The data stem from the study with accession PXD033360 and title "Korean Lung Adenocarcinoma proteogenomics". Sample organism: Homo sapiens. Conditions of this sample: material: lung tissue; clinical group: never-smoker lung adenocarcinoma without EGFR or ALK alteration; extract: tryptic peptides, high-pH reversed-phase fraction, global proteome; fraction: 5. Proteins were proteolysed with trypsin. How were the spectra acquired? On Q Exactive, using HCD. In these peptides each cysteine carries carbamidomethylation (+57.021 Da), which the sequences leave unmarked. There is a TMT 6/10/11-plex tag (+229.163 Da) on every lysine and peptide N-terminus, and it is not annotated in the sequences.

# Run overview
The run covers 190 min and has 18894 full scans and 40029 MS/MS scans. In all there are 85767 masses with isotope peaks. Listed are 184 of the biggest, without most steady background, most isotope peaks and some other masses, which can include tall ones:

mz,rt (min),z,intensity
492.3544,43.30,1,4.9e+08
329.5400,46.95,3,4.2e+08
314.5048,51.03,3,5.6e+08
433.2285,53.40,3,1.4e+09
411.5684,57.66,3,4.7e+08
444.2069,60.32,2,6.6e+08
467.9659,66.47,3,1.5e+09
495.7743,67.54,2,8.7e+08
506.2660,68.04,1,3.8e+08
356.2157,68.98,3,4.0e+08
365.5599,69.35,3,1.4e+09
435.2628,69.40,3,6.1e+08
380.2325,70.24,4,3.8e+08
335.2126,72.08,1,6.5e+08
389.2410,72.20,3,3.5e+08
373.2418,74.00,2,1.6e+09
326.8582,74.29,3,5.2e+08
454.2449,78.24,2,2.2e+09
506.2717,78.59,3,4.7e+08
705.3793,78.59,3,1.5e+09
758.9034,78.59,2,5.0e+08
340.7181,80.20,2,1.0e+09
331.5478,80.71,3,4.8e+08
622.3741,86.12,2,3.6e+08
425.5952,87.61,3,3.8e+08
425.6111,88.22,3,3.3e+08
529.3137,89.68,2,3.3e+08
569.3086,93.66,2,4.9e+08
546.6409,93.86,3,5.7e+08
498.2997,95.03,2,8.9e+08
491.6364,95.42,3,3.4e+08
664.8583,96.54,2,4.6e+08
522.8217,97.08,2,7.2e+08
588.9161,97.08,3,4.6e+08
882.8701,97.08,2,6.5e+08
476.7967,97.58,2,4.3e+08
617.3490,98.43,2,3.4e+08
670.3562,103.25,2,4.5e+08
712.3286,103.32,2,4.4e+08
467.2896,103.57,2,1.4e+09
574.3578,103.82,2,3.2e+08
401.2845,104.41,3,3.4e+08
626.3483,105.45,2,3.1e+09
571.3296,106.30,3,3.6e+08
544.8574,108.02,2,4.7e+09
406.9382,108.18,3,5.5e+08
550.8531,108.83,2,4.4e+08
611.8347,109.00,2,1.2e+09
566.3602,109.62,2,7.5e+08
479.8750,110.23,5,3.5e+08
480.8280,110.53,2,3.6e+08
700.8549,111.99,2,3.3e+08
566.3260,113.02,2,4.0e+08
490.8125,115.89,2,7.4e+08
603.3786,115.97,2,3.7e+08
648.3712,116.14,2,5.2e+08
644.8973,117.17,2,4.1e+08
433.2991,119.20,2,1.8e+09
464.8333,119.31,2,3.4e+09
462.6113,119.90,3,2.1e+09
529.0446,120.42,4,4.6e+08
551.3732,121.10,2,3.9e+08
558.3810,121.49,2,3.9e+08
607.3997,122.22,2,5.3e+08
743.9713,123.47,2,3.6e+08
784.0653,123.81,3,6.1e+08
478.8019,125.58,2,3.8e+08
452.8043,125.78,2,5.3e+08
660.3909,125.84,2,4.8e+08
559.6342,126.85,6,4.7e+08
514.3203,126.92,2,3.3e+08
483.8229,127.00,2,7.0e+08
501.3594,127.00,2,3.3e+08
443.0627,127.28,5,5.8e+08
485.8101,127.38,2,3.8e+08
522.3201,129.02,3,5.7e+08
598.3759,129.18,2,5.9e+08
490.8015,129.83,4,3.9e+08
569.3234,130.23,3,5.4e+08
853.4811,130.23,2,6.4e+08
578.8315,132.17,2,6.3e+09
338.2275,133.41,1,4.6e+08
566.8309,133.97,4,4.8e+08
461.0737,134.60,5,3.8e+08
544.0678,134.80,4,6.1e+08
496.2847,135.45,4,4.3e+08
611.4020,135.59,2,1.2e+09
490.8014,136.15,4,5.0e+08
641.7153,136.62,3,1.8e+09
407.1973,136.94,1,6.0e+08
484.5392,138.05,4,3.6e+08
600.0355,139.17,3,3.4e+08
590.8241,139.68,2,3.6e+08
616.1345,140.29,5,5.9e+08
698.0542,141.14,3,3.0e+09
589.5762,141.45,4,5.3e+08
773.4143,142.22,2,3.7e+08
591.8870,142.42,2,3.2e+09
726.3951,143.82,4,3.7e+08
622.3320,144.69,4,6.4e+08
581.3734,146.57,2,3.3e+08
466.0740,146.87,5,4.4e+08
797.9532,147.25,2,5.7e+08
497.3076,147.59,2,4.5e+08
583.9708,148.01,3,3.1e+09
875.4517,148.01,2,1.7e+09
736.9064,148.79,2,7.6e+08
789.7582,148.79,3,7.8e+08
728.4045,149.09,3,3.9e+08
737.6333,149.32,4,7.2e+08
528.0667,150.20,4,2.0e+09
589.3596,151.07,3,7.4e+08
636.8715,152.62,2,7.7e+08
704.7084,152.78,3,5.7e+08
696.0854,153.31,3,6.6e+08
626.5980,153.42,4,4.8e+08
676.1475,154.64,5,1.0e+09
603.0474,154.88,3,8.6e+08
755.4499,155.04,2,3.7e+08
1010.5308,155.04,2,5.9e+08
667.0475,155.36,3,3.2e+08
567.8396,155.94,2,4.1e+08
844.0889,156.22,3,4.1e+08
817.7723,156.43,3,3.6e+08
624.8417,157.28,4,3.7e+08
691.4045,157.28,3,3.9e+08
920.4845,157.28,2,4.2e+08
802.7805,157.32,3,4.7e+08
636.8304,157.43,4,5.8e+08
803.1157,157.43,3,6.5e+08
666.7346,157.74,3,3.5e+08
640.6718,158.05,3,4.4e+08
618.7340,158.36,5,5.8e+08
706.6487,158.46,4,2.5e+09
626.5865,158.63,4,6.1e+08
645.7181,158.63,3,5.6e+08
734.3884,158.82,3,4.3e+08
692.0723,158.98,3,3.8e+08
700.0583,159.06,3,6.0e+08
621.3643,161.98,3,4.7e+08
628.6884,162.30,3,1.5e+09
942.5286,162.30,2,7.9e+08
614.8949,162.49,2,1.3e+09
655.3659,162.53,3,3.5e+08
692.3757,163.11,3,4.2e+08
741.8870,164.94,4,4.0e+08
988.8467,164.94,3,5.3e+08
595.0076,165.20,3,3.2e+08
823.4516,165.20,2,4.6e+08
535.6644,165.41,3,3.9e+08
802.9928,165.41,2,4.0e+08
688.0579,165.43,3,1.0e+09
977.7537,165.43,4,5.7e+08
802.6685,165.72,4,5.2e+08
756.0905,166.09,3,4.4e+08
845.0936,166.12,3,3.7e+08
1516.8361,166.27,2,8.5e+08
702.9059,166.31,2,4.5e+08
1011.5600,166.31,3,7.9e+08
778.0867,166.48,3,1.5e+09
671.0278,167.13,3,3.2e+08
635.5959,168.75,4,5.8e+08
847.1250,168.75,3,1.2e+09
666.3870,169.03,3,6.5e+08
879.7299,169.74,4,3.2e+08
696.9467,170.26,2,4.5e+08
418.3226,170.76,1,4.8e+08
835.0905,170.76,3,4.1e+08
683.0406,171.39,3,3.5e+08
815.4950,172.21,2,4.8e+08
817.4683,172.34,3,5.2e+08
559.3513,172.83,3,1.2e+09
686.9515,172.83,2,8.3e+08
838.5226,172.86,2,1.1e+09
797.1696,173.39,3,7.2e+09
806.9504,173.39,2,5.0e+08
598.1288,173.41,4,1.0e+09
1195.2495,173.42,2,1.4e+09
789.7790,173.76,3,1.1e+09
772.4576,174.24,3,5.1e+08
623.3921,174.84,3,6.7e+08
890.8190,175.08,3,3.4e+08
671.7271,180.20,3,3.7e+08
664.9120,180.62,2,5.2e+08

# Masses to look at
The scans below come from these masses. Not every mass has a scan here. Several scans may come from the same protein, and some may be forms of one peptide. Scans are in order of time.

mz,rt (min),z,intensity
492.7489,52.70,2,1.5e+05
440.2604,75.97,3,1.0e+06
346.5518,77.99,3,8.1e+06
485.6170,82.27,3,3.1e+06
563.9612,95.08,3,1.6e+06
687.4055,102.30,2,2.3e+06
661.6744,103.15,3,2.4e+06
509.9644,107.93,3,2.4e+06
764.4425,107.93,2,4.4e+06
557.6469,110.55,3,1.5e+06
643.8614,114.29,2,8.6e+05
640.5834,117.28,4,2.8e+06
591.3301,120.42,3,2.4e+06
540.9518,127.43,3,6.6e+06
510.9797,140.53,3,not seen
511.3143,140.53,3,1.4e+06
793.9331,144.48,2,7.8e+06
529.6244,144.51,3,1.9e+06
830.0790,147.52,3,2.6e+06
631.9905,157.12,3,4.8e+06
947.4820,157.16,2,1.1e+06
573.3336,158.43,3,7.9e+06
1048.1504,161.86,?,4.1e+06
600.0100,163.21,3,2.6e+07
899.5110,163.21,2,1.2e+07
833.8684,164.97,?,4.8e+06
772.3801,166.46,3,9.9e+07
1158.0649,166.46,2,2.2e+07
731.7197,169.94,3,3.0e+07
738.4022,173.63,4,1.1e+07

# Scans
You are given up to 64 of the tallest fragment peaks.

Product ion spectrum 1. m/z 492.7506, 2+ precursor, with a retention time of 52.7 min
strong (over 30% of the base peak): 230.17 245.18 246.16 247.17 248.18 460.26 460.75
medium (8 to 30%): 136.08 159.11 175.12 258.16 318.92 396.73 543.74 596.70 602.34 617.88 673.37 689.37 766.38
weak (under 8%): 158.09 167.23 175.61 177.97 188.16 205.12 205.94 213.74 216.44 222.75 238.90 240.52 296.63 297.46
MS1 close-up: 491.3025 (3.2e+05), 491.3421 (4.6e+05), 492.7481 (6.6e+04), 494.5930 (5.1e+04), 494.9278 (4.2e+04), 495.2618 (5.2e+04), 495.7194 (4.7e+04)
Peaks accounted for: -
Peptide matches: not identified

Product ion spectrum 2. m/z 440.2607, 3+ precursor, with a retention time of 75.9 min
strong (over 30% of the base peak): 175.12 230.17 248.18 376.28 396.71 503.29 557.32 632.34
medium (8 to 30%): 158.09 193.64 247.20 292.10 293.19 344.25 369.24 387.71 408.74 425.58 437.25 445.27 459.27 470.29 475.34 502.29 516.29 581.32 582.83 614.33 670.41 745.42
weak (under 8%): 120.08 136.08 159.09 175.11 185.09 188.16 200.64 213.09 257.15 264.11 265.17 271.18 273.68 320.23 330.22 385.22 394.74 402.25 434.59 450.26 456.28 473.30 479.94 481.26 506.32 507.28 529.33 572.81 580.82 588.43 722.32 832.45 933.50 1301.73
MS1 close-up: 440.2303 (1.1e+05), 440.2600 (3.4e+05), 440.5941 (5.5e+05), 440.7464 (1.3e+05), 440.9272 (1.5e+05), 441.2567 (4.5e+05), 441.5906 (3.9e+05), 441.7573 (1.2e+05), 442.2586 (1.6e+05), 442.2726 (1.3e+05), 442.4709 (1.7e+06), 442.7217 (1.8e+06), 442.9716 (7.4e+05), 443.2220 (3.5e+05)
Peaks accounted for:
- y1-NH3, 158.09
- y1, 175.12
- b1++, 193.64
- whole tag, 230.17
- y2-NH3, 271.18
- y3-NH3, 385.22
- y3, 402.25
- b5++, 408.74
- prec-NH3+++, 434.59
- b6-H2O++, 450.26
- b6++, 459.27
- b2-NH3, 470.29
- y4, 503.29
- b7-H2O++, 507.28
- b7++, 516.29
- b3-NH3, 557.32
- y5-H2O, 614.33
- y5, 632.34
- b4-NH3, 670.41
- y6, 745.42
- y7, 832.45
- y8, 933.50
Peptide matches:
- RTSIETNIR, 99%
Source protein: POU domain, class 2, transcription factor 1 (POU2F1, P14859) (or a close relative)

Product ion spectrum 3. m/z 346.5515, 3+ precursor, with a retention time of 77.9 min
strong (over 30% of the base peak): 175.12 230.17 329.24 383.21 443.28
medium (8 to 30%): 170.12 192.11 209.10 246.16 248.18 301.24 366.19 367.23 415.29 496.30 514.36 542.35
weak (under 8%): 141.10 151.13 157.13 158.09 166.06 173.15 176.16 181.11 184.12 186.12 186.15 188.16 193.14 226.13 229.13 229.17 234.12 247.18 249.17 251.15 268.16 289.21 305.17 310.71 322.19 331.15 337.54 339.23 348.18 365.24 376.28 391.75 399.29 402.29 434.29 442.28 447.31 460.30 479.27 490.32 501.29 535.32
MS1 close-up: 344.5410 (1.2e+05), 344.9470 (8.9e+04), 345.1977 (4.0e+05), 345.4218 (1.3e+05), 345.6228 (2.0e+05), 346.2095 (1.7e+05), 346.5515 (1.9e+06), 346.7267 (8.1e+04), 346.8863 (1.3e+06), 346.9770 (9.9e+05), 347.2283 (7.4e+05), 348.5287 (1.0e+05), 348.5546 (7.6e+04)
Peaks accounted for:
- y1-NH3, 158.09
- y1, 175.12
- internal-HA-CO, 181.11
- y3++, 192.11
- internal-HA, 209.10
- y2-NH3, 229.13
- whole tag, 230.17
- y2, 246.16
- internal-IH, 251.15
- a1, 301.24
- internal-IHA, 322.19
- b1, 329.24
- y3-NH3, 366.19
- y3, 383.21
- a2, 415.29
- b2, 443.28
- y4-NH3, 479.27
- y4, 496.30
- a3, 514.36
- b3, 542.35
Peptide matches:
- VNVIHAR, 99%
Source protein: AP-2 complex subunit mu (AP2M1, Q96CW1)

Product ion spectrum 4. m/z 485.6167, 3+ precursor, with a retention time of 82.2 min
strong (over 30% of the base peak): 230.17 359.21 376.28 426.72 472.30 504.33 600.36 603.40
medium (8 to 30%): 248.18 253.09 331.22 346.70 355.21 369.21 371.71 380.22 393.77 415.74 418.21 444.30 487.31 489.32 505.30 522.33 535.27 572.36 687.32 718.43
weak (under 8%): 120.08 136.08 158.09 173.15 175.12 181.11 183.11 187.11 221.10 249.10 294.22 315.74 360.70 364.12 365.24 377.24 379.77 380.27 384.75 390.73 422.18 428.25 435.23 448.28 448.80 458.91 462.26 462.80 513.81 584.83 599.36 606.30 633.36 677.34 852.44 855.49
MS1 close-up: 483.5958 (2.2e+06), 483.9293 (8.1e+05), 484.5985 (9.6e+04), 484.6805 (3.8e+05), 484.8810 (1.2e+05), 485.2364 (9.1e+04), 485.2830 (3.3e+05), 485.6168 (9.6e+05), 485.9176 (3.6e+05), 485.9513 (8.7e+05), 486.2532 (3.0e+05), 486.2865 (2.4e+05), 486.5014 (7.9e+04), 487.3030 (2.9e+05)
Peaks accounted for:
- whole tag, 230.17
- internal-HD, 253.09
- a1, 331.22
- b1, 359.21
- b4-NH3++, 360.70
- b4++, 369.21
- y1, 376.28
- b5-NH3++, 418.21
- b5++, 426.72
- y5++, 428.25
- a2, 444.30
- b2, 472.30
- y2-NH3, 487.31
- y2, 504.33
- a3, 572.36
- b3, 600.36
- y3, 603.40
- y4, 718.43
- b5, 852.44
- y5, 855.49
Peptide matches:
- ELQHDVQK, 99%
Source protein: Nesprin-2 (SYNE2, Q8WXH0)

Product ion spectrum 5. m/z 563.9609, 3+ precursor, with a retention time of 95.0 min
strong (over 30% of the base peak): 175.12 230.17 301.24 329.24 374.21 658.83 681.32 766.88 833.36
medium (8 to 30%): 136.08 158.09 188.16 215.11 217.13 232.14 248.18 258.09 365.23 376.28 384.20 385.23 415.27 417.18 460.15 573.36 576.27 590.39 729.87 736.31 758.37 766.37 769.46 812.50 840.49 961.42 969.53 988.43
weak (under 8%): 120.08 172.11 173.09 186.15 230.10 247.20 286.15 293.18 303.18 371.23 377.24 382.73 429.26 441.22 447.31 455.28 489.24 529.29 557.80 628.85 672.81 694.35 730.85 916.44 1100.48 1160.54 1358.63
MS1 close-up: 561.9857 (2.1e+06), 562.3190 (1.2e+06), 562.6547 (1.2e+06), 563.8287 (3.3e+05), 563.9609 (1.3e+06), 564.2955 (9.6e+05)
Peaks accounted for:
- Imm-F, 120.08
- y1-NH3, 158.09
- y1, 175.12
- y2-NH3, 215.11
- internal-PC-CO, 230.10
- whole tag, 230.17
- y2, 232.14
- internal-PC, 258.09
- y3-NH3, 286.15
- a1, 301.24
- y3, 303.18
- b1, 329.24
- b4++, 365.23
- y4, 374.21
- b5-NH3++, 385.23
- y8++, 417.18
- b6++, 429.26
- internal-PCSD, 460.15
- y5, 489.24
- internal-PFRGA, 529.29
- b8++, 557.80
- b3, 573.36
- y6, 576.27
- b10++, 658.83
- y13-NH3++, 672.81
- y13++, 681.32
- b11++, 694.35
- b12++, 729.87
- y7, 736.31
- b5-NH3, 769.46
- y8, 833.36
- b6-NH3, 840.49
- y10, 961.42
Peptide matches:
- VPFRGAPCSDAAGR, 99%
Source protein: Di-N-acetylchitobiase (CTBS, Q01459)

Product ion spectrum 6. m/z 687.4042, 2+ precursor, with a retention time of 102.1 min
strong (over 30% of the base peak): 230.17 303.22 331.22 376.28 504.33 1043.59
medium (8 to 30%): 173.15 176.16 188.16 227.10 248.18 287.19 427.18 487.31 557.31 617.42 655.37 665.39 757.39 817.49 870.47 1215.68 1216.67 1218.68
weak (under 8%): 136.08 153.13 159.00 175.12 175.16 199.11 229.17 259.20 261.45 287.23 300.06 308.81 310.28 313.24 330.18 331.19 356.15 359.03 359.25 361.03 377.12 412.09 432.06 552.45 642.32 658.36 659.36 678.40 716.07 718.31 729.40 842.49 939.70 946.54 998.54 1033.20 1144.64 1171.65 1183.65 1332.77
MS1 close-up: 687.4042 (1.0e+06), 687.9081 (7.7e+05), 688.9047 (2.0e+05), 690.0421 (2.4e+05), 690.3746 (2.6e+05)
Peaks accounted for:
- internal-PE-CO, 199.11
- internal-PE, 227.10
- whole tag, 230.17
- a1, 303.22
- b1, 331.22
- internal-PEE, 356.15
- y1-NH3, 359.25
- y1, 376.28
- internal-PEEA, 427.18
- y2-NH3, 487.31
- y2, 504.33
- b3, 557.31
- y3, 617.42
- prec-H2O++, 678.40
- a5, 729.40
- b5, 757.39
- y5, 817.49
- a6, 842.49
- b6, 870.47
- y6, 946.54
- b7, 998.54
- y7, 1043.59
Peptide matches:
- TPEEAIQK, 99%
Source protein: Charged multivesicular body protein 4a (CHMP4A, Q9BY43)

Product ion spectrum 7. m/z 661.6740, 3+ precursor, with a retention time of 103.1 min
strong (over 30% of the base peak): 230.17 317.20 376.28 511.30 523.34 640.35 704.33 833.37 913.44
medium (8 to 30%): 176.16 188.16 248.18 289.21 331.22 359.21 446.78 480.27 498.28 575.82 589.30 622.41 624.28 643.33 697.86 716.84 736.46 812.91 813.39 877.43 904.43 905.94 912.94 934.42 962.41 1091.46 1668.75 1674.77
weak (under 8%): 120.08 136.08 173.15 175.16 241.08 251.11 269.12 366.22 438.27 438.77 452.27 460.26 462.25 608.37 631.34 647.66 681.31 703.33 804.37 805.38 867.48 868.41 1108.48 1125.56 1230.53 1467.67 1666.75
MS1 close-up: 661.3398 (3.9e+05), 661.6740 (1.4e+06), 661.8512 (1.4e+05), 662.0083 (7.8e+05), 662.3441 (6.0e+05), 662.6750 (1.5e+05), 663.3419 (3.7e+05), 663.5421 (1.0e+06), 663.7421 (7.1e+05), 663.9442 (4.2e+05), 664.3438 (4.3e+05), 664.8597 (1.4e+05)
Peaks accounted for:
- Imm-F, 120.08
- whole tag, 230.17
- a1, 331.22
- b1, 359.21
- y1, 376.28
- y5-NH3++, 438.27
- y5++, 446.78
- b2, 460.26
- y6++, 511.30
- y2, 523.34
- y7++, 575.82
- b3, 589.30
- y3, 622.41
- b8++, 624.28
- y8-H2O++, 631.34
- y8++, 640.35
- b9++, 681.31
- y9++, 697.86
- b4, 704.33
- y4, 736.46
- b11++, 804.37
- a5, 805.38
- y11++, 812.91
- b5, 833.37
- a6, 934.42
- b6, 962.41
- b7, 1091.46
- b8-NH3, 1230.53
Peptide matches:
- ETEDEEERNVFK, 99%
Source protein: Translational activator of cytochrome c oxidase 1 (TACO1, Q9BSH4)

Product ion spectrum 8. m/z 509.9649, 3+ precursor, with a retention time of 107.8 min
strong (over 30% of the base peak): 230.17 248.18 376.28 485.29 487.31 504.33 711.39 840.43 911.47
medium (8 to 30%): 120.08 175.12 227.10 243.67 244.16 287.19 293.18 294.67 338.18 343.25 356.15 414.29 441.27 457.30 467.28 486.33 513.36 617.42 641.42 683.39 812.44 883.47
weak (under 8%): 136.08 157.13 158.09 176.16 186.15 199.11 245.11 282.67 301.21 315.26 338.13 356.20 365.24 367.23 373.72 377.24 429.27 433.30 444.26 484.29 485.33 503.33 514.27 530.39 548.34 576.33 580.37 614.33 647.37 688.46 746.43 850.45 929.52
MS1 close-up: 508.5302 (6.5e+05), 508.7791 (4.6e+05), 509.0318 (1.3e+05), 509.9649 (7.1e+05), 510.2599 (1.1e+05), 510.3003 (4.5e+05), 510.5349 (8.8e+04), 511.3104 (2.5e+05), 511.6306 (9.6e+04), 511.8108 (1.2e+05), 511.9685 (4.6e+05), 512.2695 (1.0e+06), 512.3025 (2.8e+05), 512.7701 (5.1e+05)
Compared with scan 6, the neutral mass is about 154.08 Da heavier. The peaks in common include that scan's y1, y2 and y3. Moved by the same mass: scan 6's b1 to 485.29 (b3 here), b3 to 711.39 (b5 here), b5 to 911.47 (b7 here).
Peaks accounted for:
- internal-PT, 199.11
- internal-PE, 227.10
- whole tag, 230.17
- y2-NH3++, 244.16
- b1, 287.19
- internal-PEE-H2O, 338.13
- internal-PEE, 356.15
- y1, 376.28
- a3, 457.30
- b3-H2O, 467.28
- b3, 485.29
- y2-H2O, 486.33
- y2-NH3, 487.31
- y2, 504.33
- y3, 617.42
- a5, 683.39
- y4, 688.46
- b5, 711.39
- a6, 812.44
- b6, 840.43
- a7, 883.47
- b7, 911.47
- y6-NH3, 929.52
Peptide matches:
- GPTPEEAIQK, 99%
Source protein: Charged multivesicular body protein 4a (CHMP4A, Q9BY43)

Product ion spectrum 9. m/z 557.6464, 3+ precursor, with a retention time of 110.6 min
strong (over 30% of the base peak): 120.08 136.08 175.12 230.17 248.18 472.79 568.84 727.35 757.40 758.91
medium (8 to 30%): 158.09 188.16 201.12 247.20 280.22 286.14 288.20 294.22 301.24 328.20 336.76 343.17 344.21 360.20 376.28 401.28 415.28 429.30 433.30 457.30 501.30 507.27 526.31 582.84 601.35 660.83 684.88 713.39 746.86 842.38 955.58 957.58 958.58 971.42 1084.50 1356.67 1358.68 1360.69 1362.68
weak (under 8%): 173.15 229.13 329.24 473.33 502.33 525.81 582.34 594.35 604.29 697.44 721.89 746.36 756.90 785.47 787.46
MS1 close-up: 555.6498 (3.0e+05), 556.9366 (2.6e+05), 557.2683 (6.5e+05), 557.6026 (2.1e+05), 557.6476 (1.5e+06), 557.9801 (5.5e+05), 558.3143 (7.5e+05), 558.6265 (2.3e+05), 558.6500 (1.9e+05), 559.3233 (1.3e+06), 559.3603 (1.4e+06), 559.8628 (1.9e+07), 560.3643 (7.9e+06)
Peaks accounted for:
- Imm-F, 120.08
- Imm-Y, 136.08
- y1-NH3, 158.09
- y1, 175.12
- y2-NH3, 229.13
- whole tag, 230.17
- b1++, 294.22
- y4-NH3, 343.17
- y4, 360.20
- b3++, 415.28
- b4++, 472.79
- b5++, 501.30
- y5, 507.27
- b6++, 582.84
- b8++, 684.88
- b9++, 713.39
- y7, 727.35
- y8, 842.38
- y9, 971.42
- y10, 1084.50
Peptide matches:
- KLEDGYFGGAR, 99%
Source protein: Phosphorylase b kinase regulatory subunit alpha, liver isoform (PHKA2, P46019)

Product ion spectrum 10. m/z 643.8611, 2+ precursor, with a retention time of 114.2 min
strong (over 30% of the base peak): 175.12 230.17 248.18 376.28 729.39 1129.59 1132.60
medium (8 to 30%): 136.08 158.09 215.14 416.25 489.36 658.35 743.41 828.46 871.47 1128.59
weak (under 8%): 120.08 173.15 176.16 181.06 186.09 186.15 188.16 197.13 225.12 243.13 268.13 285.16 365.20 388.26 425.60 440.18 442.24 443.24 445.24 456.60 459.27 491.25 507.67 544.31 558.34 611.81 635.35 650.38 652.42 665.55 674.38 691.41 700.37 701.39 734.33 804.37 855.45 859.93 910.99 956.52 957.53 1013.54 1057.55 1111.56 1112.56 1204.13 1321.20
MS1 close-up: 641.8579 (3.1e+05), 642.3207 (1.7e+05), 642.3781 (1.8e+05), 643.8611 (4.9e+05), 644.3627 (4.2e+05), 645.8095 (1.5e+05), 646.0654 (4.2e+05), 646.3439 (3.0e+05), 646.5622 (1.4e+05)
Peaks accounted for:
- y1-NH3, 158.09
- y1, 175.12
- whole tag, 230.17
- internal-NAV, 285.16
- a1, 388.26
- b1, 416.25
- y4-NH3, 442.24
- y4, 459.27
- b2, 544.31
- y5, 558.34
- prec-NH3++, 635.35
- b3, 658.35
- a4, 701.39
- b4, 729.39
- y7, 743.41
- b5, 828.46
- y8, 871.47
- b6, 956.52
- b7, 1013.54
Peptide matches:
- WQNAVQGVR, 99%
Source protein: Nesprin-2 (SYNE2, Q8WXH0)

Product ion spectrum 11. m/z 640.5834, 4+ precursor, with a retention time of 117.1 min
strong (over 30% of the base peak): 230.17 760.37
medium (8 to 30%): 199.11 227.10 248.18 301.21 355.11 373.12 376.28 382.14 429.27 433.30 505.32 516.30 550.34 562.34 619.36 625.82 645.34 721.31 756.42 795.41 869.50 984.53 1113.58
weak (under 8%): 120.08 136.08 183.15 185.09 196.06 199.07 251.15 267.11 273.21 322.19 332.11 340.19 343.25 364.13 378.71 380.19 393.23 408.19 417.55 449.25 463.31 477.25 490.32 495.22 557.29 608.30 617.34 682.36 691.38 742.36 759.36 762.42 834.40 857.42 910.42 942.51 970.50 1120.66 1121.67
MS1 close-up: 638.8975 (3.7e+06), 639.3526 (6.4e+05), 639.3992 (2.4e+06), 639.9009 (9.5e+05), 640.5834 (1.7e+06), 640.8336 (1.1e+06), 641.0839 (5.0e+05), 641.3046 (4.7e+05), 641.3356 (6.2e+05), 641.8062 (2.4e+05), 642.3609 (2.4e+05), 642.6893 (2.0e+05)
Peaks accounted for:
- internal-PE-CO, 199.11
- internal-PE, 227.10
- whole tag, 230.17
- internal-LH, 251.15
- internal-HE, 267.11
- a1, 273.21
- b1, 301.21
- internal-SED, 332.11
- internal-LPE, 340.19
- internal-HED-H2O, 364.13
- y1, 376.28
- y4++, 378.71
- internal-ELH, 380.19
- internal-HED, 382.14
- y8+++, 417.55
- b2, 429.27
- internal-PELH, 477.25
- internal-LHED, 495.22
- y2, 505.32
- b3, 516.30
- y7++, 557.29
- a4, 617.34
- y3, 619.36
- y8++, 625.82
- b4, 645.34
- y9++, 682.36
- internal-PELHED, 721.31
- b5-H2O, 742.36
- y4, 756.42
- b5, 760.37
- y11++, 795.41
- b6, 857.42
- y5, 869.50
- a7, 942.51
- b7, 970.50
- y6, 984.53
- y7, 1113.58
Peptide matches:
- AQSEDPLPELHEDLHNEK, 99%
Source protein: Nesprin-2 (SYNE2, Q8WXH0)

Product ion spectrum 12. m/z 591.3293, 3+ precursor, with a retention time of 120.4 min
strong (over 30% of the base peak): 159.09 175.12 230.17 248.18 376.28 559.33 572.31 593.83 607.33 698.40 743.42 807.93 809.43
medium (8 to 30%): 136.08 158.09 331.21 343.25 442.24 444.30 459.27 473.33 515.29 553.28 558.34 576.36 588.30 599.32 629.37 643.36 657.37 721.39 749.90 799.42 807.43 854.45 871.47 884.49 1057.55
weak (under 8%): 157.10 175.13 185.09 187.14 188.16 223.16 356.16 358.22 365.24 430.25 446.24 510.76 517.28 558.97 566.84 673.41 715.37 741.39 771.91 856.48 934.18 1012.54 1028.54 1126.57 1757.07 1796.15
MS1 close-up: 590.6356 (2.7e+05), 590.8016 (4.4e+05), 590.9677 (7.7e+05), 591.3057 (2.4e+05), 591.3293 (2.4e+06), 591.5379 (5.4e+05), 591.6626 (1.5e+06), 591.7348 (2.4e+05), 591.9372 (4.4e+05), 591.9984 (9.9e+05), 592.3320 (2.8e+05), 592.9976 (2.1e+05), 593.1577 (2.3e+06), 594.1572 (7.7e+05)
Relative to scan 10, this peptide measures about 485.26 Da heavier. The peaks in common include scan 10's y1, y4, y5, y7 and y8.
Peaks accounted for:
- internal-GV, 157.10
- y1-NH3, 158.09
- Imm-W, 159.09
- y1, 175.12
- whole tag, 230.17
- y3, 331.21
- b1, 343.25
- b4++, 358.22
- y4-NH3, 442.24
- b2, 444.30
- y4, 459.27
- b6++, 515.29
- y5, 558.34
- b3, 559.33
- b7++, 572.31
- b8-NH3++, 599.32
- y10++, 607.33
- y6, 629.37
- b9++, 657.37
- b4-NH3, 698.40
- y12++, 715.37
- b10++, 721.39
- b11-NH3++, 741.39
- y7, 743.42
- b11++, 749.90
- y8-NH3, 854.45
- y8, 871.47
- b5-NH3, 884.49
- b6-NH3, 1012.54
- y9, 1057.55
Peptide matches:
- LTDRWQNAVQGVR, 99%
Source protein: Nesprin-2 (SYNE2, Q8WXH0)

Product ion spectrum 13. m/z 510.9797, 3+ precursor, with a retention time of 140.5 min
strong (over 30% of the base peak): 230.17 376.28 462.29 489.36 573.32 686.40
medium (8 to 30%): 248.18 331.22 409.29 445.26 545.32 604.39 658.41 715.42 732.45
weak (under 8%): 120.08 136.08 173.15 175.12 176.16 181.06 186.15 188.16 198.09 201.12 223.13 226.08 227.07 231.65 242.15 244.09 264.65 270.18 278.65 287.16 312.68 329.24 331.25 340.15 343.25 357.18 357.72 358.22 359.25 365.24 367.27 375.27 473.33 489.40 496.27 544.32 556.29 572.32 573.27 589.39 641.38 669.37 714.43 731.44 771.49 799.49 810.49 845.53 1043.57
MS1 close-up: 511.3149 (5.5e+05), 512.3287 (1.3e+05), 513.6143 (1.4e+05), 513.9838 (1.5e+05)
Peaks accounted for:
- whole tag, 230.17
- internal-QL, 242.15
- internal-QD, 244.09
- b1, 331.22
- internal-LQD, 357.18
- y4-H2O++, 357.72
- y1-NH3, 359.25
- y1, 376.28
- b2, 445.26
- y2, 489.36
- a3, 545.32
- b3-NH3, 556.29
- b3, 573.32
- y3, 604.39
- a4, 658.41
- b4-NH3, 669.37
- b4, 686.40
- y4-H2O, 714.43
- y4-NH3, 715.42
- y4, 732.45
- a5, 771.49
- b5, 799.49
- y5, 845.53
Peptide matches:
- TNQLLQDIK, 99%
Source protein: Nesprin-2 (SYNE2, Q8WXH0)

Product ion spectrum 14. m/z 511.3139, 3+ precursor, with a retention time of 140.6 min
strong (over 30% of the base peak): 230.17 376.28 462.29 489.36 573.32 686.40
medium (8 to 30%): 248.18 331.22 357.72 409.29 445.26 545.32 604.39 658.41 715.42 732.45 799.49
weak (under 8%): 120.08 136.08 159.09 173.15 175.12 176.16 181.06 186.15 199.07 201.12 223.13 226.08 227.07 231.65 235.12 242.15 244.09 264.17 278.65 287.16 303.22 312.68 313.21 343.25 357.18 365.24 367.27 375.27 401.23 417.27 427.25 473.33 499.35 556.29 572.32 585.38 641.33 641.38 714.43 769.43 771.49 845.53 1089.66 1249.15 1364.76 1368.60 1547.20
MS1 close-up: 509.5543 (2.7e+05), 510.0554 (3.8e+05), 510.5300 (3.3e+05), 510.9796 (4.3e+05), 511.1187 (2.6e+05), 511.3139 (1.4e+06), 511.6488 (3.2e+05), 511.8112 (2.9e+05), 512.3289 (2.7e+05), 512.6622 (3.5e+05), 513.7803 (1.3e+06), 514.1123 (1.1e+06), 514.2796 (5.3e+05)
Peaks accounted for:
- whole tag, 230.17
- internal-QL, 242.15
- internal-QD, 244.09
- a1, 303.22
- b1, 331.22
- internal-LQD, 357.18
- y4-H2O++, 357.72
- y1, 376.28
- a2, 417.27
- b2-H2O, 427.25
- b2, 445.26
- y2, 489.36
- a3, 545.32
- b3-NH3, 556.29
- b3, 573.32
- y3, 604.39
- a4, 658.41
- b4, 686.40
- y4-H2O, 714.43
- y4-NH3, 715.42
- y4, 732.45
- a5, 771.49
- b5, 799.49
- y5, 845.53
Peptide matches:
- TNQLLQDIK at M+1, 99%
Source protein: Nesprin-2 (SYNE2, Q8WXH0)

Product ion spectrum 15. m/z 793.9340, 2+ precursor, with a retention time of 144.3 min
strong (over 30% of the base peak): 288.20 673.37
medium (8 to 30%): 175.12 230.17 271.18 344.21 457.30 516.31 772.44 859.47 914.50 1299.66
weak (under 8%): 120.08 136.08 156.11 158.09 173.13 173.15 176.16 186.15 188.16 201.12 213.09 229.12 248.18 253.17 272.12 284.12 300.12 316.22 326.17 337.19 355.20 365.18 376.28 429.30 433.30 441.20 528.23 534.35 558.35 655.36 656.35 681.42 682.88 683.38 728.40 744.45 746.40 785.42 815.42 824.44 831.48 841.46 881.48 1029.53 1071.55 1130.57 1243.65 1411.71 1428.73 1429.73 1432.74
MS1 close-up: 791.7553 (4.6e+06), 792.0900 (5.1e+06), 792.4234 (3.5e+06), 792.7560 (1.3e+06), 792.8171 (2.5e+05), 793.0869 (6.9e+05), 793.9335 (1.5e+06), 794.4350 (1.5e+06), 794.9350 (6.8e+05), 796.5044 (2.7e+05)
Peaks accounted for:
- y1-NH3, 158.09
- y1, 175.12
- internal-DL-CO, 201.12
- internal-PD, 213.09
- internal-DL, 229.12
- whole tag, 230.17
- y2-NH3, 271.18
- y2, 288.20
- internal-SPD, 300.12
- a1, 316.22
- internal-PDL, 326.17
- b1, 344.21
- a2, 429.30
- internal-PDLD, 441.20
- b2, 457.30
- y4, 516.31
- b3, 558.35
- b4-H2O, 655.36
- b4-NH3, 656.35
- b4, 673.37
- y6, 728.40
- a5, 744.45
- b5, 772.44
- prec-NH3++, 785.42
- y7, 815.42
- a6, 831.48
- b6-H2O, 841.46
- b6, 859.47
- y8, 914.50
- y9, 1029.53
- b8, 1071.55
- y10, 1130.57
- y11, 1243.65
- b10, 1299.66
Peptide matches:
- NLTDVSPDLDIR, 99%
Source protein: Nesprin-2 (SYNE2, Q8WXH0)

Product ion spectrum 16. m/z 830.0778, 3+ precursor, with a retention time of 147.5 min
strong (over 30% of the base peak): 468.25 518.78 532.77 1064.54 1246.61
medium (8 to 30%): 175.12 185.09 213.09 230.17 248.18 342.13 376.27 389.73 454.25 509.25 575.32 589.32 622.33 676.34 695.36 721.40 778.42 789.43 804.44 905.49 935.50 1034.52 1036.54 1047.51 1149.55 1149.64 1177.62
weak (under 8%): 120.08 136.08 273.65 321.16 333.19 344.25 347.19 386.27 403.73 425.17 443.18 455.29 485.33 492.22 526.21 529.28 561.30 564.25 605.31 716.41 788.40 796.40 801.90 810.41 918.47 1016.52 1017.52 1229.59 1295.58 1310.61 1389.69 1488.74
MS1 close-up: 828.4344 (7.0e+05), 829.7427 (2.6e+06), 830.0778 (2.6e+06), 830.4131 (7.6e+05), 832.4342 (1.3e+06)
Peaks accounted for:
- Imm-F, 120.08
- Imm-Y, 136.08
- y1, 175.12
- internal-PD-CO, 185.09
- internal-PD, 213.09
- whole tag, 230.17
- b2++, 273.65
- y2-NH3, 321.16
- internal-PDE, 342.13
- b3++, 347.19
- b1, 386.27
- b4++, 403.73
- internal-PDET, 443.18
- b5++, 468.25
- y4-NH3, 492.22
- y4, 509.25
- b2-NH3, 529.28
- b6++, 532.77
- b7++, 589.32
- y5-NH3, 605.31
- y5, 622.33
- b3-NH3, 676.34
- b9++, 695.36
- y6, 721.40
- b4-NH3, 789.43
- y7-CH4SO, 804.44
- b11++, 810.41
- y8-CH4SO, 905.49
- b5-NH3, 918.47
- b5, 935.50
- y9-CH4SO, 1034.52
- a6, 1036.54
- b6-NH3, 1047.51
- b6, 1064.54
- y10-CH4SO, 1149.55
- b7, 1177.62
- y11-CH4SO, 1246.61
- y11, 1310.61
- b9, 1389.69
- y13-CH4SO, 1488.74
Peptide matches:
- RCFIEEIPDETM(+15.99)VIGNYR at M+1, 99%
Source protein: Transmembrane emp24 domain-containing protein 4 (TMED4, Q7Z7H5)

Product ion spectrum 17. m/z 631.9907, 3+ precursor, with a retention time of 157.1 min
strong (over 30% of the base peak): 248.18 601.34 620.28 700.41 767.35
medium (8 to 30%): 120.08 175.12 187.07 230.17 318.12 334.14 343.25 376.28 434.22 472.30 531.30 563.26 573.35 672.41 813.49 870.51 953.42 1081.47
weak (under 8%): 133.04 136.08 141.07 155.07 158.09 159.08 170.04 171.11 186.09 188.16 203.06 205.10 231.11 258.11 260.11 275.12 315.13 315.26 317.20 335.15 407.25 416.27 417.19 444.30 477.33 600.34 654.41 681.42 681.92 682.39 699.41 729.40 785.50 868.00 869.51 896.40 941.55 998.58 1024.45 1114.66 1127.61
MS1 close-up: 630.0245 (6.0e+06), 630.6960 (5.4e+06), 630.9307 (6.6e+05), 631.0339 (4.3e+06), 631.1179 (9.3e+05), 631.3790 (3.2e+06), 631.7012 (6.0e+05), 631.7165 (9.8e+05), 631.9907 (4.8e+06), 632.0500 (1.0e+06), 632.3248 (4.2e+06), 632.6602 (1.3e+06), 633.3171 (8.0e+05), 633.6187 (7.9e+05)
Peaks accounted for:
- Imm-F, 120.08
- Imm-C(cam), 133.04
- y1-NH3, 158.09
- internal-GE-CO, 159.08
- internal-IG, 171.11
- y1, 175.12
- internal-GAG, 186.09
- internal-GE, 187.07
- internal-FG, 205.10
- whole tag, 230.17
- internal-AGE, 258.11
- internal-VC, 260.11
- internal-GAGE, 315.13
- a1, 315.26
- y2-NH3, 318.12
- internal-GEF, 334.14
- y2, 335.15
- b1, 343.25
- y3-NH3, 417.19
- y3, 434.22
- a2, 444.30
- b2, 472.30
- y4, 563.26
- a3, 573.35
- b3, 601.34
- y5, 620.28
- a4, 672.41
- b4, 700.41
- y6, 767.35
- a5, 785.50
- b5, 813.49
- b6, 870.51
- y7, 896.40
- b7, 941.55
- y8, 953.42
- b8, 998.58
- y9, 1024.45
- y10, 1081.47
- b9, 1127.61
Peptide matches:
- IEEVIGAGEFGEVCR, 99%
Source protein: Ephrin type-B receptor 3 (EPHB3, P54753) (or a close relative)

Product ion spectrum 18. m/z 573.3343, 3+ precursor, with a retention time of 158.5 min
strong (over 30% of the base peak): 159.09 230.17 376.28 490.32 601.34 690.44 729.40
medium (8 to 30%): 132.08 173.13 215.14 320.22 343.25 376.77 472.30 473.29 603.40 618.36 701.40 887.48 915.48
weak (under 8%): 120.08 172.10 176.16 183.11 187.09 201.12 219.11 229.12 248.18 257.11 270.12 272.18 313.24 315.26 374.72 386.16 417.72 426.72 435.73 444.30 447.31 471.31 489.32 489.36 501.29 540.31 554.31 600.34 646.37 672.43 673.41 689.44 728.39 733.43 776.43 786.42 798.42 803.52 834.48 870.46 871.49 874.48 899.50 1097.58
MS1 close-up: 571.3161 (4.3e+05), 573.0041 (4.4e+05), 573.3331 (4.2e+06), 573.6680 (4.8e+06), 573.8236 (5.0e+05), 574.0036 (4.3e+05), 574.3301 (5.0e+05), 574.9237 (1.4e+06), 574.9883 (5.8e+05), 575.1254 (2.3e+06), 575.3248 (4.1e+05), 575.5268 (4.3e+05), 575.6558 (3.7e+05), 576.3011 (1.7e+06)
Peaks accounted for:
- Imm-W, 159.09
- internal-LS-CO, 173.13
- internal-LS-H2O, 183.11
- internal-LS, 201.12
- whole tag, 230.17
- a1, 315.26
- b1, 343.25
- y1, 376.28
- a2, 444.30
- b2, 472.30
- y2-NH3, 473.29
- y2, 490.32
- b3, 601.34
- y3, 603.40
- y4-H2O, 672.43
- y4-NH3, 673.41
- y4, 690.44
- a4, 701.40
- b4, 729.40
- y5, 803.52
- a5, 887.48
- b5, 915.48
- b7-H2O, 1097.58
Peptide matches:
- LEEQWLSLNK, 99%
Source protein: Nesprin-2 (SYNE2, Q8WXH0)

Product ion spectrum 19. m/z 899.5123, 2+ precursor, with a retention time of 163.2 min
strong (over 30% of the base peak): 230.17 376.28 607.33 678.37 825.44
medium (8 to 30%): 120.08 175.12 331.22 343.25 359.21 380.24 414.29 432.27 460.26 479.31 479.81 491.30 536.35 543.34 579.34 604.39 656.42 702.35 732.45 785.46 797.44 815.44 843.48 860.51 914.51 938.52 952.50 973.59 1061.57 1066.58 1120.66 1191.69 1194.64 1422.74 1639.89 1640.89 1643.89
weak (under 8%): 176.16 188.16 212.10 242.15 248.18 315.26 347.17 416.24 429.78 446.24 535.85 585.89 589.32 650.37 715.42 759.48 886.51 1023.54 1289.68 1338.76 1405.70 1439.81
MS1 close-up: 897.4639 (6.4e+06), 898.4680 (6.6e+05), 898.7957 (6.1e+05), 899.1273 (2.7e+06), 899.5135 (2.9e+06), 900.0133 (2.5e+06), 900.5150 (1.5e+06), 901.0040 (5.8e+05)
Peaks accounted for:
- Imm-F, 120.08
- whole tag, 230.17
- internal-IQ, 242.15
- a1, 331.22
- b1, 359.21
- y1, 376.28
- a2, 432.27
- b2, 460.26
- y2, 491.30
- a3, 579.34
- b3-H2O, 589.32
- y3, 604.39
- b3, 607.33
- a4, 650.37
- b4, 678.37
- y4-NH3, 715.42
- y4, 732.45
- a5, 797.44
- b5, 825.44
- y5-NH3, 843.48
- y5, 860.51
- b6, 938.52
- y6, 973.59
- b7, 1066.58
- y7, 1120.66
- y8, 1191.69
- b8, 1194.64
- y9, 1338.76
- b10, 1422.74
- y10, 1439.81
Peptide matches:
- ETFAFIQQLDK, 99%
Source protein: Nesprin-2 (SYNE2, Q8WXH0)

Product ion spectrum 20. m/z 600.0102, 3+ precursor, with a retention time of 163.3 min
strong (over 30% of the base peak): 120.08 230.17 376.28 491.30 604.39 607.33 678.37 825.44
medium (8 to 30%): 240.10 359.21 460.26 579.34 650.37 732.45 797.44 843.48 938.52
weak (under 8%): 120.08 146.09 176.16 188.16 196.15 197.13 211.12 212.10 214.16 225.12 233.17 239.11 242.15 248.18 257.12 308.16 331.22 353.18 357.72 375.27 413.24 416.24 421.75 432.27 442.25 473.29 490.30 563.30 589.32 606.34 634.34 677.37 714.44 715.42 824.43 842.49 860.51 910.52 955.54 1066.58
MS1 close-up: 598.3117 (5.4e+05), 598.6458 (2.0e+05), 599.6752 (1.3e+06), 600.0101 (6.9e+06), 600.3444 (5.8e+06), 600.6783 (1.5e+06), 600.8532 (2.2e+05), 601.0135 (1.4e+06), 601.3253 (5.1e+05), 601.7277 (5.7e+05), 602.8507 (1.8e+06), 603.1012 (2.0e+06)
Same neutral mass as scan 19, in a different charge state and at about the same time. Recurring here: that scan's b5, b6, b7, y1, y2, y3, y4 and y5.
Peaks accounted for:
- Imm-F, 120.08
- internal-IQ-CO, 214.16
- whole tag, 230.17
- internal-IQ, 242.15
- internal-QQ, 257.12
- a1, 331.22
- y4-H2O++, 357.72
- b1, 359.21
- y1, 376.28
- y5-H2O++, 421.75
- a2, 432.27
- b2-H2O, 442.25
- b2, 460.26
- y2-H2O, 473.29
- y2, 491.30
- a3, 579.34
- b3-H2O, 589.32
- y3, 604.39
- b3, 607.33
- a4, 650.37
- b4, 678.37
- y4-H2O, 714.44
- y4-NH3, 715.42
- y4, 732.45
- a5, 797.44
- b5, 825.44
- y5-H2O, 842.49
- y5-NH3, 843.48
- y5, 860.51
- a6, 910.52
- b6, 938.52
- b7, 1066.58
Peptide matches:
- ETFAFIQQLDK, 99%
Source protein: Nesprin-2 (SYNE2, Q8WXH0)

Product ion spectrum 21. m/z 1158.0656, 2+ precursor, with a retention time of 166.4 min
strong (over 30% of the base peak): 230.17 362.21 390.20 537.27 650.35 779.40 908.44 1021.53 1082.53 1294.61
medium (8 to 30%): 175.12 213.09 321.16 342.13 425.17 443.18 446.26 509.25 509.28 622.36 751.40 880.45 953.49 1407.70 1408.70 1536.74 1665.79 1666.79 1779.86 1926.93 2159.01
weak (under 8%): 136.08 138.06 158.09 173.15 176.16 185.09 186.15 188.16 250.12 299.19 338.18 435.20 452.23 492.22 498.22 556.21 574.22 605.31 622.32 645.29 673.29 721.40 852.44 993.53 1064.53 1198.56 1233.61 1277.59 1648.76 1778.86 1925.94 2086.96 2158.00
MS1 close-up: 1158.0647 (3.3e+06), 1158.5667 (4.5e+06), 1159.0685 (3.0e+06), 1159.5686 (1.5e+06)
Peaks accounted for:
- Imm-Y, 136.08
- y1-NH3, 158.09
- y1, 175.12
- internal-PD-CO, 185.09
- internal-PD, 213.09
- whole tag, 230.17
- y2-NH3, 321.16
- y2, 338.18
- internal-PDE, 342.13
- a1, 362.21
- b1, 390.20
- y3-NH3, 435.20
- internal-PDET, 443.18
- y3, 452.23
- y4-NH3, 492.22
- y4, 509.25
- a2, 509.28
- b2, 537.27
- internal-PDETM, 574.22
- y5-NH3, 605.31
- a3, 622.36
- b3, 650.35
- internal-PDETMV, 673.29
- y6, 721.40
- a4, 751.40
- b4, 779.40
- y7, 852.44
- a5, 880.45
- b5, 908.44
- y8, 953.49
- a6, 993.53
- b6, 1021.53
- y9-H2O, 1064.53
- y9, 1082.53
- b8, 1233.61
- y11-NH3, 1277.59
- y11, 1294.61
- y12, 1407.70
- y12 M+1, 1408.70
- y13, 1536.74
- y14-NH3, 1648.76
- y14, 1665.79
- y14 M+1, 1666.79
- y15, 1778.86
- y15 M+1, 1779.86
- y16, 1925.94
- y16 M+1, 1926.93
Peptide matches:
- CFIEEIPDETMVIGNYR, 99%
Source protein: Transmembrane emp24 domain-containing protein 4 (TMED4, Q7Z7H5) (or a close relative)

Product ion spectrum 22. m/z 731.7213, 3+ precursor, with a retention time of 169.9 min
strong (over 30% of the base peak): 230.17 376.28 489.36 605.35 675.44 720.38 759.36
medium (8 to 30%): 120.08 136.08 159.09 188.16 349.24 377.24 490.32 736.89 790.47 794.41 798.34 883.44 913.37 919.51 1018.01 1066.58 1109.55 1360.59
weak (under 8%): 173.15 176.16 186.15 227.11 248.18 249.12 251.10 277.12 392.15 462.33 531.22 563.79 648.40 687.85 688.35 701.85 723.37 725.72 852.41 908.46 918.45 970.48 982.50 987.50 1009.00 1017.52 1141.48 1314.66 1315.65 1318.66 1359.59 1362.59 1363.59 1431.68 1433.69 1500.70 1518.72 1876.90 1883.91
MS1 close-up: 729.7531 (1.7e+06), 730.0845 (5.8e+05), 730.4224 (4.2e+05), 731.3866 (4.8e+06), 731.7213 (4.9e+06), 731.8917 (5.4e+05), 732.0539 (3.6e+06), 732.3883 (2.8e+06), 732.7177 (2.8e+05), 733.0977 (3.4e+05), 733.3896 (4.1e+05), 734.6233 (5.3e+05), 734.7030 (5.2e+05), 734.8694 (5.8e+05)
Peaks accounted for:
- Imm-F, 120.08
- Imm-Y, 136.08
- Imm-W, 159.09
- whole tag, 230.17
- internal-FE-CO, 249.12
- internal-YS, 251.10
- internal-FE, 277.12
- a1, 349.24
- y1, 376.28
- b1, 377.24
- internal-FED, 392.15
- a2, 462.33
- y2, 489.36
- b2, 490.32
- b7++, 563.79
- b3, 605.35
- y3, 675.44
- b9++, 701.85
- b4, 720.38
- prec-NH3+++, 725.72
- y9++, 736.89
- b10++, 759.36
- y4, 790.47
- y10++, 794.41
- b11++, 852.41
- b5, 883.44
- y12++, 908.46
- y5, 919.51
- b6, 970.48
- y6, 1066.58
- b7-NH3, 1109.55
- b10-NH3, 1500.70
Peptide matches:
- FLDDYSRFEDWLK at M+1, 99%
Source protein: Nesprin-2 (SYNE2, Q8WXH0) (or a close relative)

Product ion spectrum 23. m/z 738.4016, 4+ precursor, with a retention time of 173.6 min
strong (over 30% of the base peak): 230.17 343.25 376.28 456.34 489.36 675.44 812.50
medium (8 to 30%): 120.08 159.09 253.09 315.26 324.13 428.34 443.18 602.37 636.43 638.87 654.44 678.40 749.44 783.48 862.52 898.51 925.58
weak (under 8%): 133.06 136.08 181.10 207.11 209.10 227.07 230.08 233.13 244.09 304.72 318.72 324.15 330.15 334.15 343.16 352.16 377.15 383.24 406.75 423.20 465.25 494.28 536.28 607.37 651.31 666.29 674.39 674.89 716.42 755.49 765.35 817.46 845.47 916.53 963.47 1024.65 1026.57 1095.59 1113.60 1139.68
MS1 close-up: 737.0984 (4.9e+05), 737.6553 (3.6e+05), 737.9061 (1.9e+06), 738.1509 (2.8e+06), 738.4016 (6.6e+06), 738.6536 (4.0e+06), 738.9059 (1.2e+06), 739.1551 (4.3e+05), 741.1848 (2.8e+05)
Peaks accounted for:
- Imm-F, 120.08
- Imm-W, 159.09
- internal-AH, 209.10
- internal-ND, 230.08
- whole tag, 230.17
- internal-DQ, 244.09
- internal-HD, 253.09
- a1, 315.26
- internal-AHD, 324.13
- internal-HW, 324.15
- internal-NDL, 343.16
- b1, 343.25
- internal-HDV, 352.16
- y1, 376.28
- internal-FND, 377.15
- y4++, 406.75
- internal-AHDV, 423.20
- a2, 428.34
- internal-PTED, 443.18
- b2, 456.34
- internal-HDVI, 465.25
- y2, 489.36
- b4-H2O, 636.43
- y8++, 638.87
- b4, 654.44
- y9++, 674.39
- y9++ M+1, 674.89
- y3, 675.44
- a5, 755.49
- b5, 783.48
- y4, 812.50
- y12++, 845.47
- b6, 898.51
- y5, 925.58
- b15++, 963.47
- y6, 1024.65
- b7, 1026.57
- b8-H2O, 1095.59
- b8, 1113.60
- y7, 1139.68
Peptide matches:
- LLPTEDQSFNDLAHDVIHWIK at M+1, 99%
Source protein: Nesprin-2 (SYNE2, Q8WXH0)

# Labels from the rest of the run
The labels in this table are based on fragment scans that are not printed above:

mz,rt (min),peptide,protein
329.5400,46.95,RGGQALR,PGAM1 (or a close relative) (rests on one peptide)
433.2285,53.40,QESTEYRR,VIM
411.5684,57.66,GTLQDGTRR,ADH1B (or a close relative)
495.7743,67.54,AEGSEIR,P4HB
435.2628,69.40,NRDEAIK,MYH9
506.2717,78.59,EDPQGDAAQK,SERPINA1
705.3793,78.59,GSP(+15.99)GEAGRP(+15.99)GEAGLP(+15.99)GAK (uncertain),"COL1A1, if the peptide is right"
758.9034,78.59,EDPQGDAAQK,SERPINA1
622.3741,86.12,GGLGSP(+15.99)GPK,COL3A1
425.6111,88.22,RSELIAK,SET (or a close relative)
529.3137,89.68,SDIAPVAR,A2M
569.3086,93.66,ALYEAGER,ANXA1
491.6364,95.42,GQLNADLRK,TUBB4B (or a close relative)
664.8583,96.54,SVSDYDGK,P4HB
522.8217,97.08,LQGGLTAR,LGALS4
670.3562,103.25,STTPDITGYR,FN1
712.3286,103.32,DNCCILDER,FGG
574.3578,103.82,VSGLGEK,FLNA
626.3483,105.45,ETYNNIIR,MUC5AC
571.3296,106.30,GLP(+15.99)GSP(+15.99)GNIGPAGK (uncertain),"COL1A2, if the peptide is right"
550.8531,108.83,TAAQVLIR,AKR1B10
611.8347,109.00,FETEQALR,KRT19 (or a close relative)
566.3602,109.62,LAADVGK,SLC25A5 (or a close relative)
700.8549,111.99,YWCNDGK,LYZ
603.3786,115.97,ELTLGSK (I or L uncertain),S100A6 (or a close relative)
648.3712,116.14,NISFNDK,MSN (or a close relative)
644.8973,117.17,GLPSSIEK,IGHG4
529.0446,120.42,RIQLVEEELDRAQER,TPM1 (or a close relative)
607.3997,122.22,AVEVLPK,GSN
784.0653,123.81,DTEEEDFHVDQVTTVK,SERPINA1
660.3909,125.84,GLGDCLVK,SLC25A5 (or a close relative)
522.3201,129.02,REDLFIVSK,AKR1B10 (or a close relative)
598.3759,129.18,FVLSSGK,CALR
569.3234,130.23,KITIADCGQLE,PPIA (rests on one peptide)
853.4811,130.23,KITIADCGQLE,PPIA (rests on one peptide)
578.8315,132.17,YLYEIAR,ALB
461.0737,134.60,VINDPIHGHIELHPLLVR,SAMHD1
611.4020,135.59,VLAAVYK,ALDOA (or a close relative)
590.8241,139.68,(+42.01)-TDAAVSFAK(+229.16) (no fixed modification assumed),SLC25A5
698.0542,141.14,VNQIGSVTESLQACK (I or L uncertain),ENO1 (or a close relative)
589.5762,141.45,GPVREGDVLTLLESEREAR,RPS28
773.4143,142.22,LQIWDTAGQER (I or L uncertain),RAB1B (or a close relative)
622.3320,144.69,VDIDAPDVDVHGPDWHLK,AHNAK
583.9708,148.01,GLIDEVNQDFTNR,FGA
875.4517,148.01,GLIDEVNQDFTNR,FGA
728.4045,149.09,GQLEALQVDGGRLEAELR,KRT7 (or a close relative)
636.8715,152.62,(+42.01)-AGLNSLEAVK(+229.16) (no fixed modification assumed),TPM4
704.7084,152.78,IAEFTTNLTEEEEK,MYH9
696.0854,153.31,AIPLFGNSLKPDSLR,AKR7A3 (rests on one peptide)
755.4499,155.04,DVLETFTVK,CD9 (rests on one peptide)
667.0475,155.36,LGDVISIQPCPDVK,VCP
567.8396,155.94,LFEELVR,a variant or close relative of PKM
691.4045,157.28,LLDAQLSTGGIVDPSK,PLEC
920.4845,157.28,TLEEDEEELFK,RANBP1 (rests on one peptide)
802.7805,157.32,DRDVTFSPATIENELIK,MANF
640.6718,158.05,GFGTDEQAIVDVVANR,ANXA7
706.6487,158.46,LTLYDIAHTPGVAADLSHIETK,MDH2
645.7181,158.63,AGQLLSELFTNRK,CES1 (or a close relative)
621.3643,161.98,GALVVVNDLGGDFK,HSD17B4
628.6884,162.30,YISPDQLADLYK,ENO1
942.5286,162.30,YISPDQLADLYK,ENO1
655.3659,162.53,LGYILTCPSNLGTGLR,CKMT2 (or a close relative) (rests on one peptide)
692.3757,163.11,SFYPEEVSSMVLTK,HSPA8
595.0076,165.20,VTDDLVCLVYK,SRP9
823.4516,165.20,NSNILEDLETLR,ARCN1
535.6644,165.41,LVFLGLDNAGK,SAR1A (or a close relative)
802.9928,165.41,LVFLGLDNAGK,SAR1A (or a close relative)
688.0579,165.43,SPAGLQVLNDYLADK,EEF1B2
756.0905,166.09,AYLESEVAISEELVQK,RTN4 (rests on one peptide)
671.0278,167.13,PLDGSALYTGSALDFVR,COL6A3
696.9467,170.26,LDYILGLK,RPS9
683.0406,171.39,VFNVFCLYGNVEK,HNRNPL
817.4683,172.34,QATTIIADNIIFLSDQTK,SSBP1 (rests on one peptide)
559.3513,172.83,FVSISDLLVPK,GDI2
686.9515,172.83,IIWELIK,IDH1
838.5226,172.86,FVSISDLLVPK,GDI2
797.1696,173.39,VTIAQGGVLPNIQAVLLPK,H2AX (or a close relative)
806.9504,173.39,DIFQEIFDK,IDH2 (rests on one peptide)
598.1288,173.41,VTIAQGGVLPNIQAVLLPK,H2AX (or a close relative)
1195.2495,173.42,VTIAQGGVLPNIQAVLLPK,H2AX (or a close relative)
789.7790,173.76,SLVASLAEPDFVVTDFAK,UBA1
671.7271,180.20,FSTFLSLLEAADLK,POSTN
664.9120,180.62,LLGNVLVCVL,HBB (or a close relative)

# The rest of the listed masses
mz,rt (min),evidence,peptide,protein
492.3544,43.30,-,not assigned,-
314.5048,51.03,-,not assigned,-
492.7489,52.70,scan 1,not assigned,-
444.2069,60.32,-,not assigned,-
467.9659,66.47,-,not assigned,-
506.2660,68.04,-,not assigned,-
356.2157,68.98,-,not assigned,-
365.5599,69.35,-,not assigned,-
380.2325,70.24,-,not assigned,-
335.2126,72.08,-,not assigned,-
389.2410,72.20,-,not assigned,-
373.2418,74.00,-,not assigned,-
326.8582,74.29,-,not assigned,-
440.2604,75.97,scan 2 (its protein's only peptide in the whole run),RTSIETNIR,POU2F1 (or a close relative) (rests on one peptide)
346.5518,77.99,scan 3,VNVIHAR,AP2M1
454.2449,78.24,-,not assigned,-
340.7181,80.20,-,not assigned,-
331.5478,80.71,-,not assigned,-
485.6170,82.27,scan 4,ELQHDVQK,SYNE2
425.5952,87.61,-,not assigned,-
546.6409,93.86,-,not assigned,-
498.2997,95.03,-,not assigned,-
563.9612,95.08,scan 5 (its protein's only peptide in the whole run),VPFRGAPCSDAAGR,CTBS (rests on one peptide)
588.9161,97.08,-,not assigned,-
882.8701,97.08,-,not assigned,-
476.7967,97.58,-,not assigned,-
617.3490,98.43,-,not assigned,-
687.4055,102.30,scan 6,TPEEAIQK,CHMP4A
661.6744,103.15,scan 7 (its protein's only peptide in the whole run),ETEDEEERNVFK,TACO1 (rests on one peptide)
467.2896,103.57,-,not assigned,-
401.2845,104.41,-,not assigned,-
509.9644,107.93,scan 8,GPTPEEAIQK,CHMP4A
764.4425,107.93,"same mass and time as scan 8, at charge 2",GPTPEEAIQK,CHMP4A
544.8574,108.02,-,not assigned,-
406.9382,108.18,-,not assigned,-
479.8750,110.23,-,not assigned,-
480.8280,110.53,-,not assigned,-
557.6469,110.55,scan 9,KLEDGYFGGAR,PHKA2
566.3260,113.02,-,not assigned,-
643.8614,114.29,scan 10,WQNAVQGVR,SYNE2
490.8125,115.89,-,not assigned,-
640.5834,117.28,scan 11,AQSEDPLPELHEDLHNEK,SYNE2
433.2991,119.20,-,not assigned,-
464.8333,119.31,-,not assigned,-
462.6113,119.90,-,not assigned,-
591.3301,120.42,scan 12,LTDRWQNAVQGVR,SYNE2
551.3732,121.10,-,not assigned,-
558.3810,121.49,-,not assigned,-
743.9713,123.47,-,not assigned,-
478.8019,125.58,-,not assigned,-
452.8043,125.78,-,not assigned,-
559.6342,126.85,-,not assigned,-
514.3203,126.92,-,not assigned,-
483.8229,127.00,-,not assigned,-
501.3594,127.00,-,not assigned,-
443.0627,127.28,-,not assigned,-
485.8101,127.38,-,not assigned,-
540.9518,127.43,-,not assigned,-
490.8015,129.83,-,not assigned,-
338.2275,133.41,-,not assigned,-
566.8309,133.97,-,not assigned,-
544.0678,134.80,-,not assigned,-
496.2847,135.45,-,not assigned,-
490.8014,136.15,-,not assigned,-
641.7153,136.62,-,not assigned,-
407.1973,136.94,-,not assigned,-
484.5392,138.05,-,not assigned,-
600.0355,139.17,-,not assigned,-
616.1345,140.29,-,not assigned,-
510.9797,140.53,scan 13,TNQLLQDIK,SYNE2
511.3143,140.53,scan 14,TNQLLQDIK at M+1,SYNE2
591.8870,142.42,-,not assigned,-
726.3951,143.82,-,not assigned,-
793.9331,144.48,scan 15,NLTDVSPDLDIR,SYNE2
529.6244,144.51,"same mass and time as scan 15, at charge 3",NLTDVSPDLDIR,SYNE2
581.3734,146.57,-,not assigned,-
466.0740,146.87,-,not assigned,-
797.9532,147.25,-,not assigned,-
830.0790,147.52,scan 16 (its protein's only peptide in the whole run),RCFIEEIPDETM(+15.99)VIGNYR at M+1,TMED4 (rests on one peptide)
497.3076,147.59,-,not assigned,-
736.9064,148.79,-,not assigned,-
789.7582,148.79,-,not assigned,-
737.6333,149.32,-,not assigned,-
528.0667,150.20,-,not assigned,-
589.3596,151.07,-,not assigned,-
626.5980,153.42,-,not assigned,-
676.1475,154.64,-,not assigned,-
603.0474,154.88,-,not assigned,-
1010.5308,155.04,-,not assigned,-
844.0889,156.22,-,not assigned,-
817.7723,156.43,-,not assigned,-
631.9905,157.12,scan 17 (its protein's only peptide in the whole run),IEEVIGAGEFGEVCR,EPHB3 (or a close relative) (rests on one peptide)
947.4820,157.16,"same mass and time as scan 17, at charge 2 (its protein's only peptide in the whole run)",IEEVIGAGEFGEVCR,EPHB3 (or a close relative) (rests on one peptide)
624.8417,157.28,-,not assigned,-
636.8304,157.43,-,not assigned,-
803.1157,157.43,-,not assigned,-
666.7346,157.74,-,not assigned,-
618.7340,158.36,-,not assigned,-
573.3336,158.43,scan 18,LEEQWLSLNK,SYNE2
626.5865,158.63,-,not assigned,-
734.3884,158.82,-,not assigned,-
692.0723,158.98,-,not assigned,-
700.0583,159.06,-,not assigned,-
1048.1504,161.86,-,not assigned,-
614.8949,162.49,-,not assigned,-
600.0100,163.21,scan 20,ETFAFIQQLDK,SYNE2
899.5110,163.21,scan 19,ETFAFIQQLDK,SYNE2
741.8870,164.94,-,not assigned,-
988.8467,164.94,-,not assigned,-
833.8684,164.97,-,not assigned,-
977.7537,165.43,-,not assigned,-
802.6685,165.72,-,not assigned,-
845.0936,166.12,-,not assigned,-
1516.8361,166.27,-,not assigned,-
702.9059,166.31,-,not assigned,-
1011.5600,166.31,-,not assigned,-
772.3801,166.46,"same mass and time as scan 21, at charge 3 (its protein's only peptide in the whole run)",CFIEEIPDETMVIGNYR,TMED4 (or a close relative) (rests on one peptide)
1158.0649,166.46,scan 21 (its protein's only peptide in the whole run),CFIEEIPDETMVIGNYR,TMED4 (or a close relative) (rests on one peptide)
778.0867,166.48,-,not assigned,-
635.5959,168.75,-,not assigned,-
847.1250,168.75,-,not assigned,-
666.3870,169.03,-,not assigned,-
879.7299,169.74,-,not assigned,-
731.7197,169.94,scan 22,FLDDYSRFEDWLK at M+1,SYNE2 (or a close relative)
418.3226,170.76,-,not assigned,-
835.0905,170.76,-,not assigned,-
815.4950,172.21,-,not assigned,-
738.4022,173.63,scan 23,LLPTEDQSFNDLAHDVIHWIK at M+1,SYNE2
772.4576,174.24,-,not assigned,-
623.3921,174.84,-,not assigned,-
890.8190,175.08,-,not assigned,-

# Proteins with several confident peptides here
- Scans 4, 10, 11, 12, 13, 14, 15, 18, 19, 20, 22 and 23: 10 peptides of Nesprin-2 (SYNE2, Q8WXH0). These scans cover residues 836-847, 2038-2058, 3970-3978, 4921-4930, 5434-5441, 5677-5689, 5831-5848, 6019-6029 and 6141-6153 of its 6885 residues. 1 of the peptides could also come from a close relative.
- Scans 6 and 8: 2 peptides of Charged multivesicular body protein 4a (CHMP4A, Q9BY43). These scans cover residues 16-25 of its 222 residues.
- Scans 16 and 21: 2 peptides of Transmembrane emp24 domain-containing protein 4 (TMED4, Q7Z7H5). These scans cover residues 40-57 of its 227 residues. 1 of the peptides could also come from a close relative.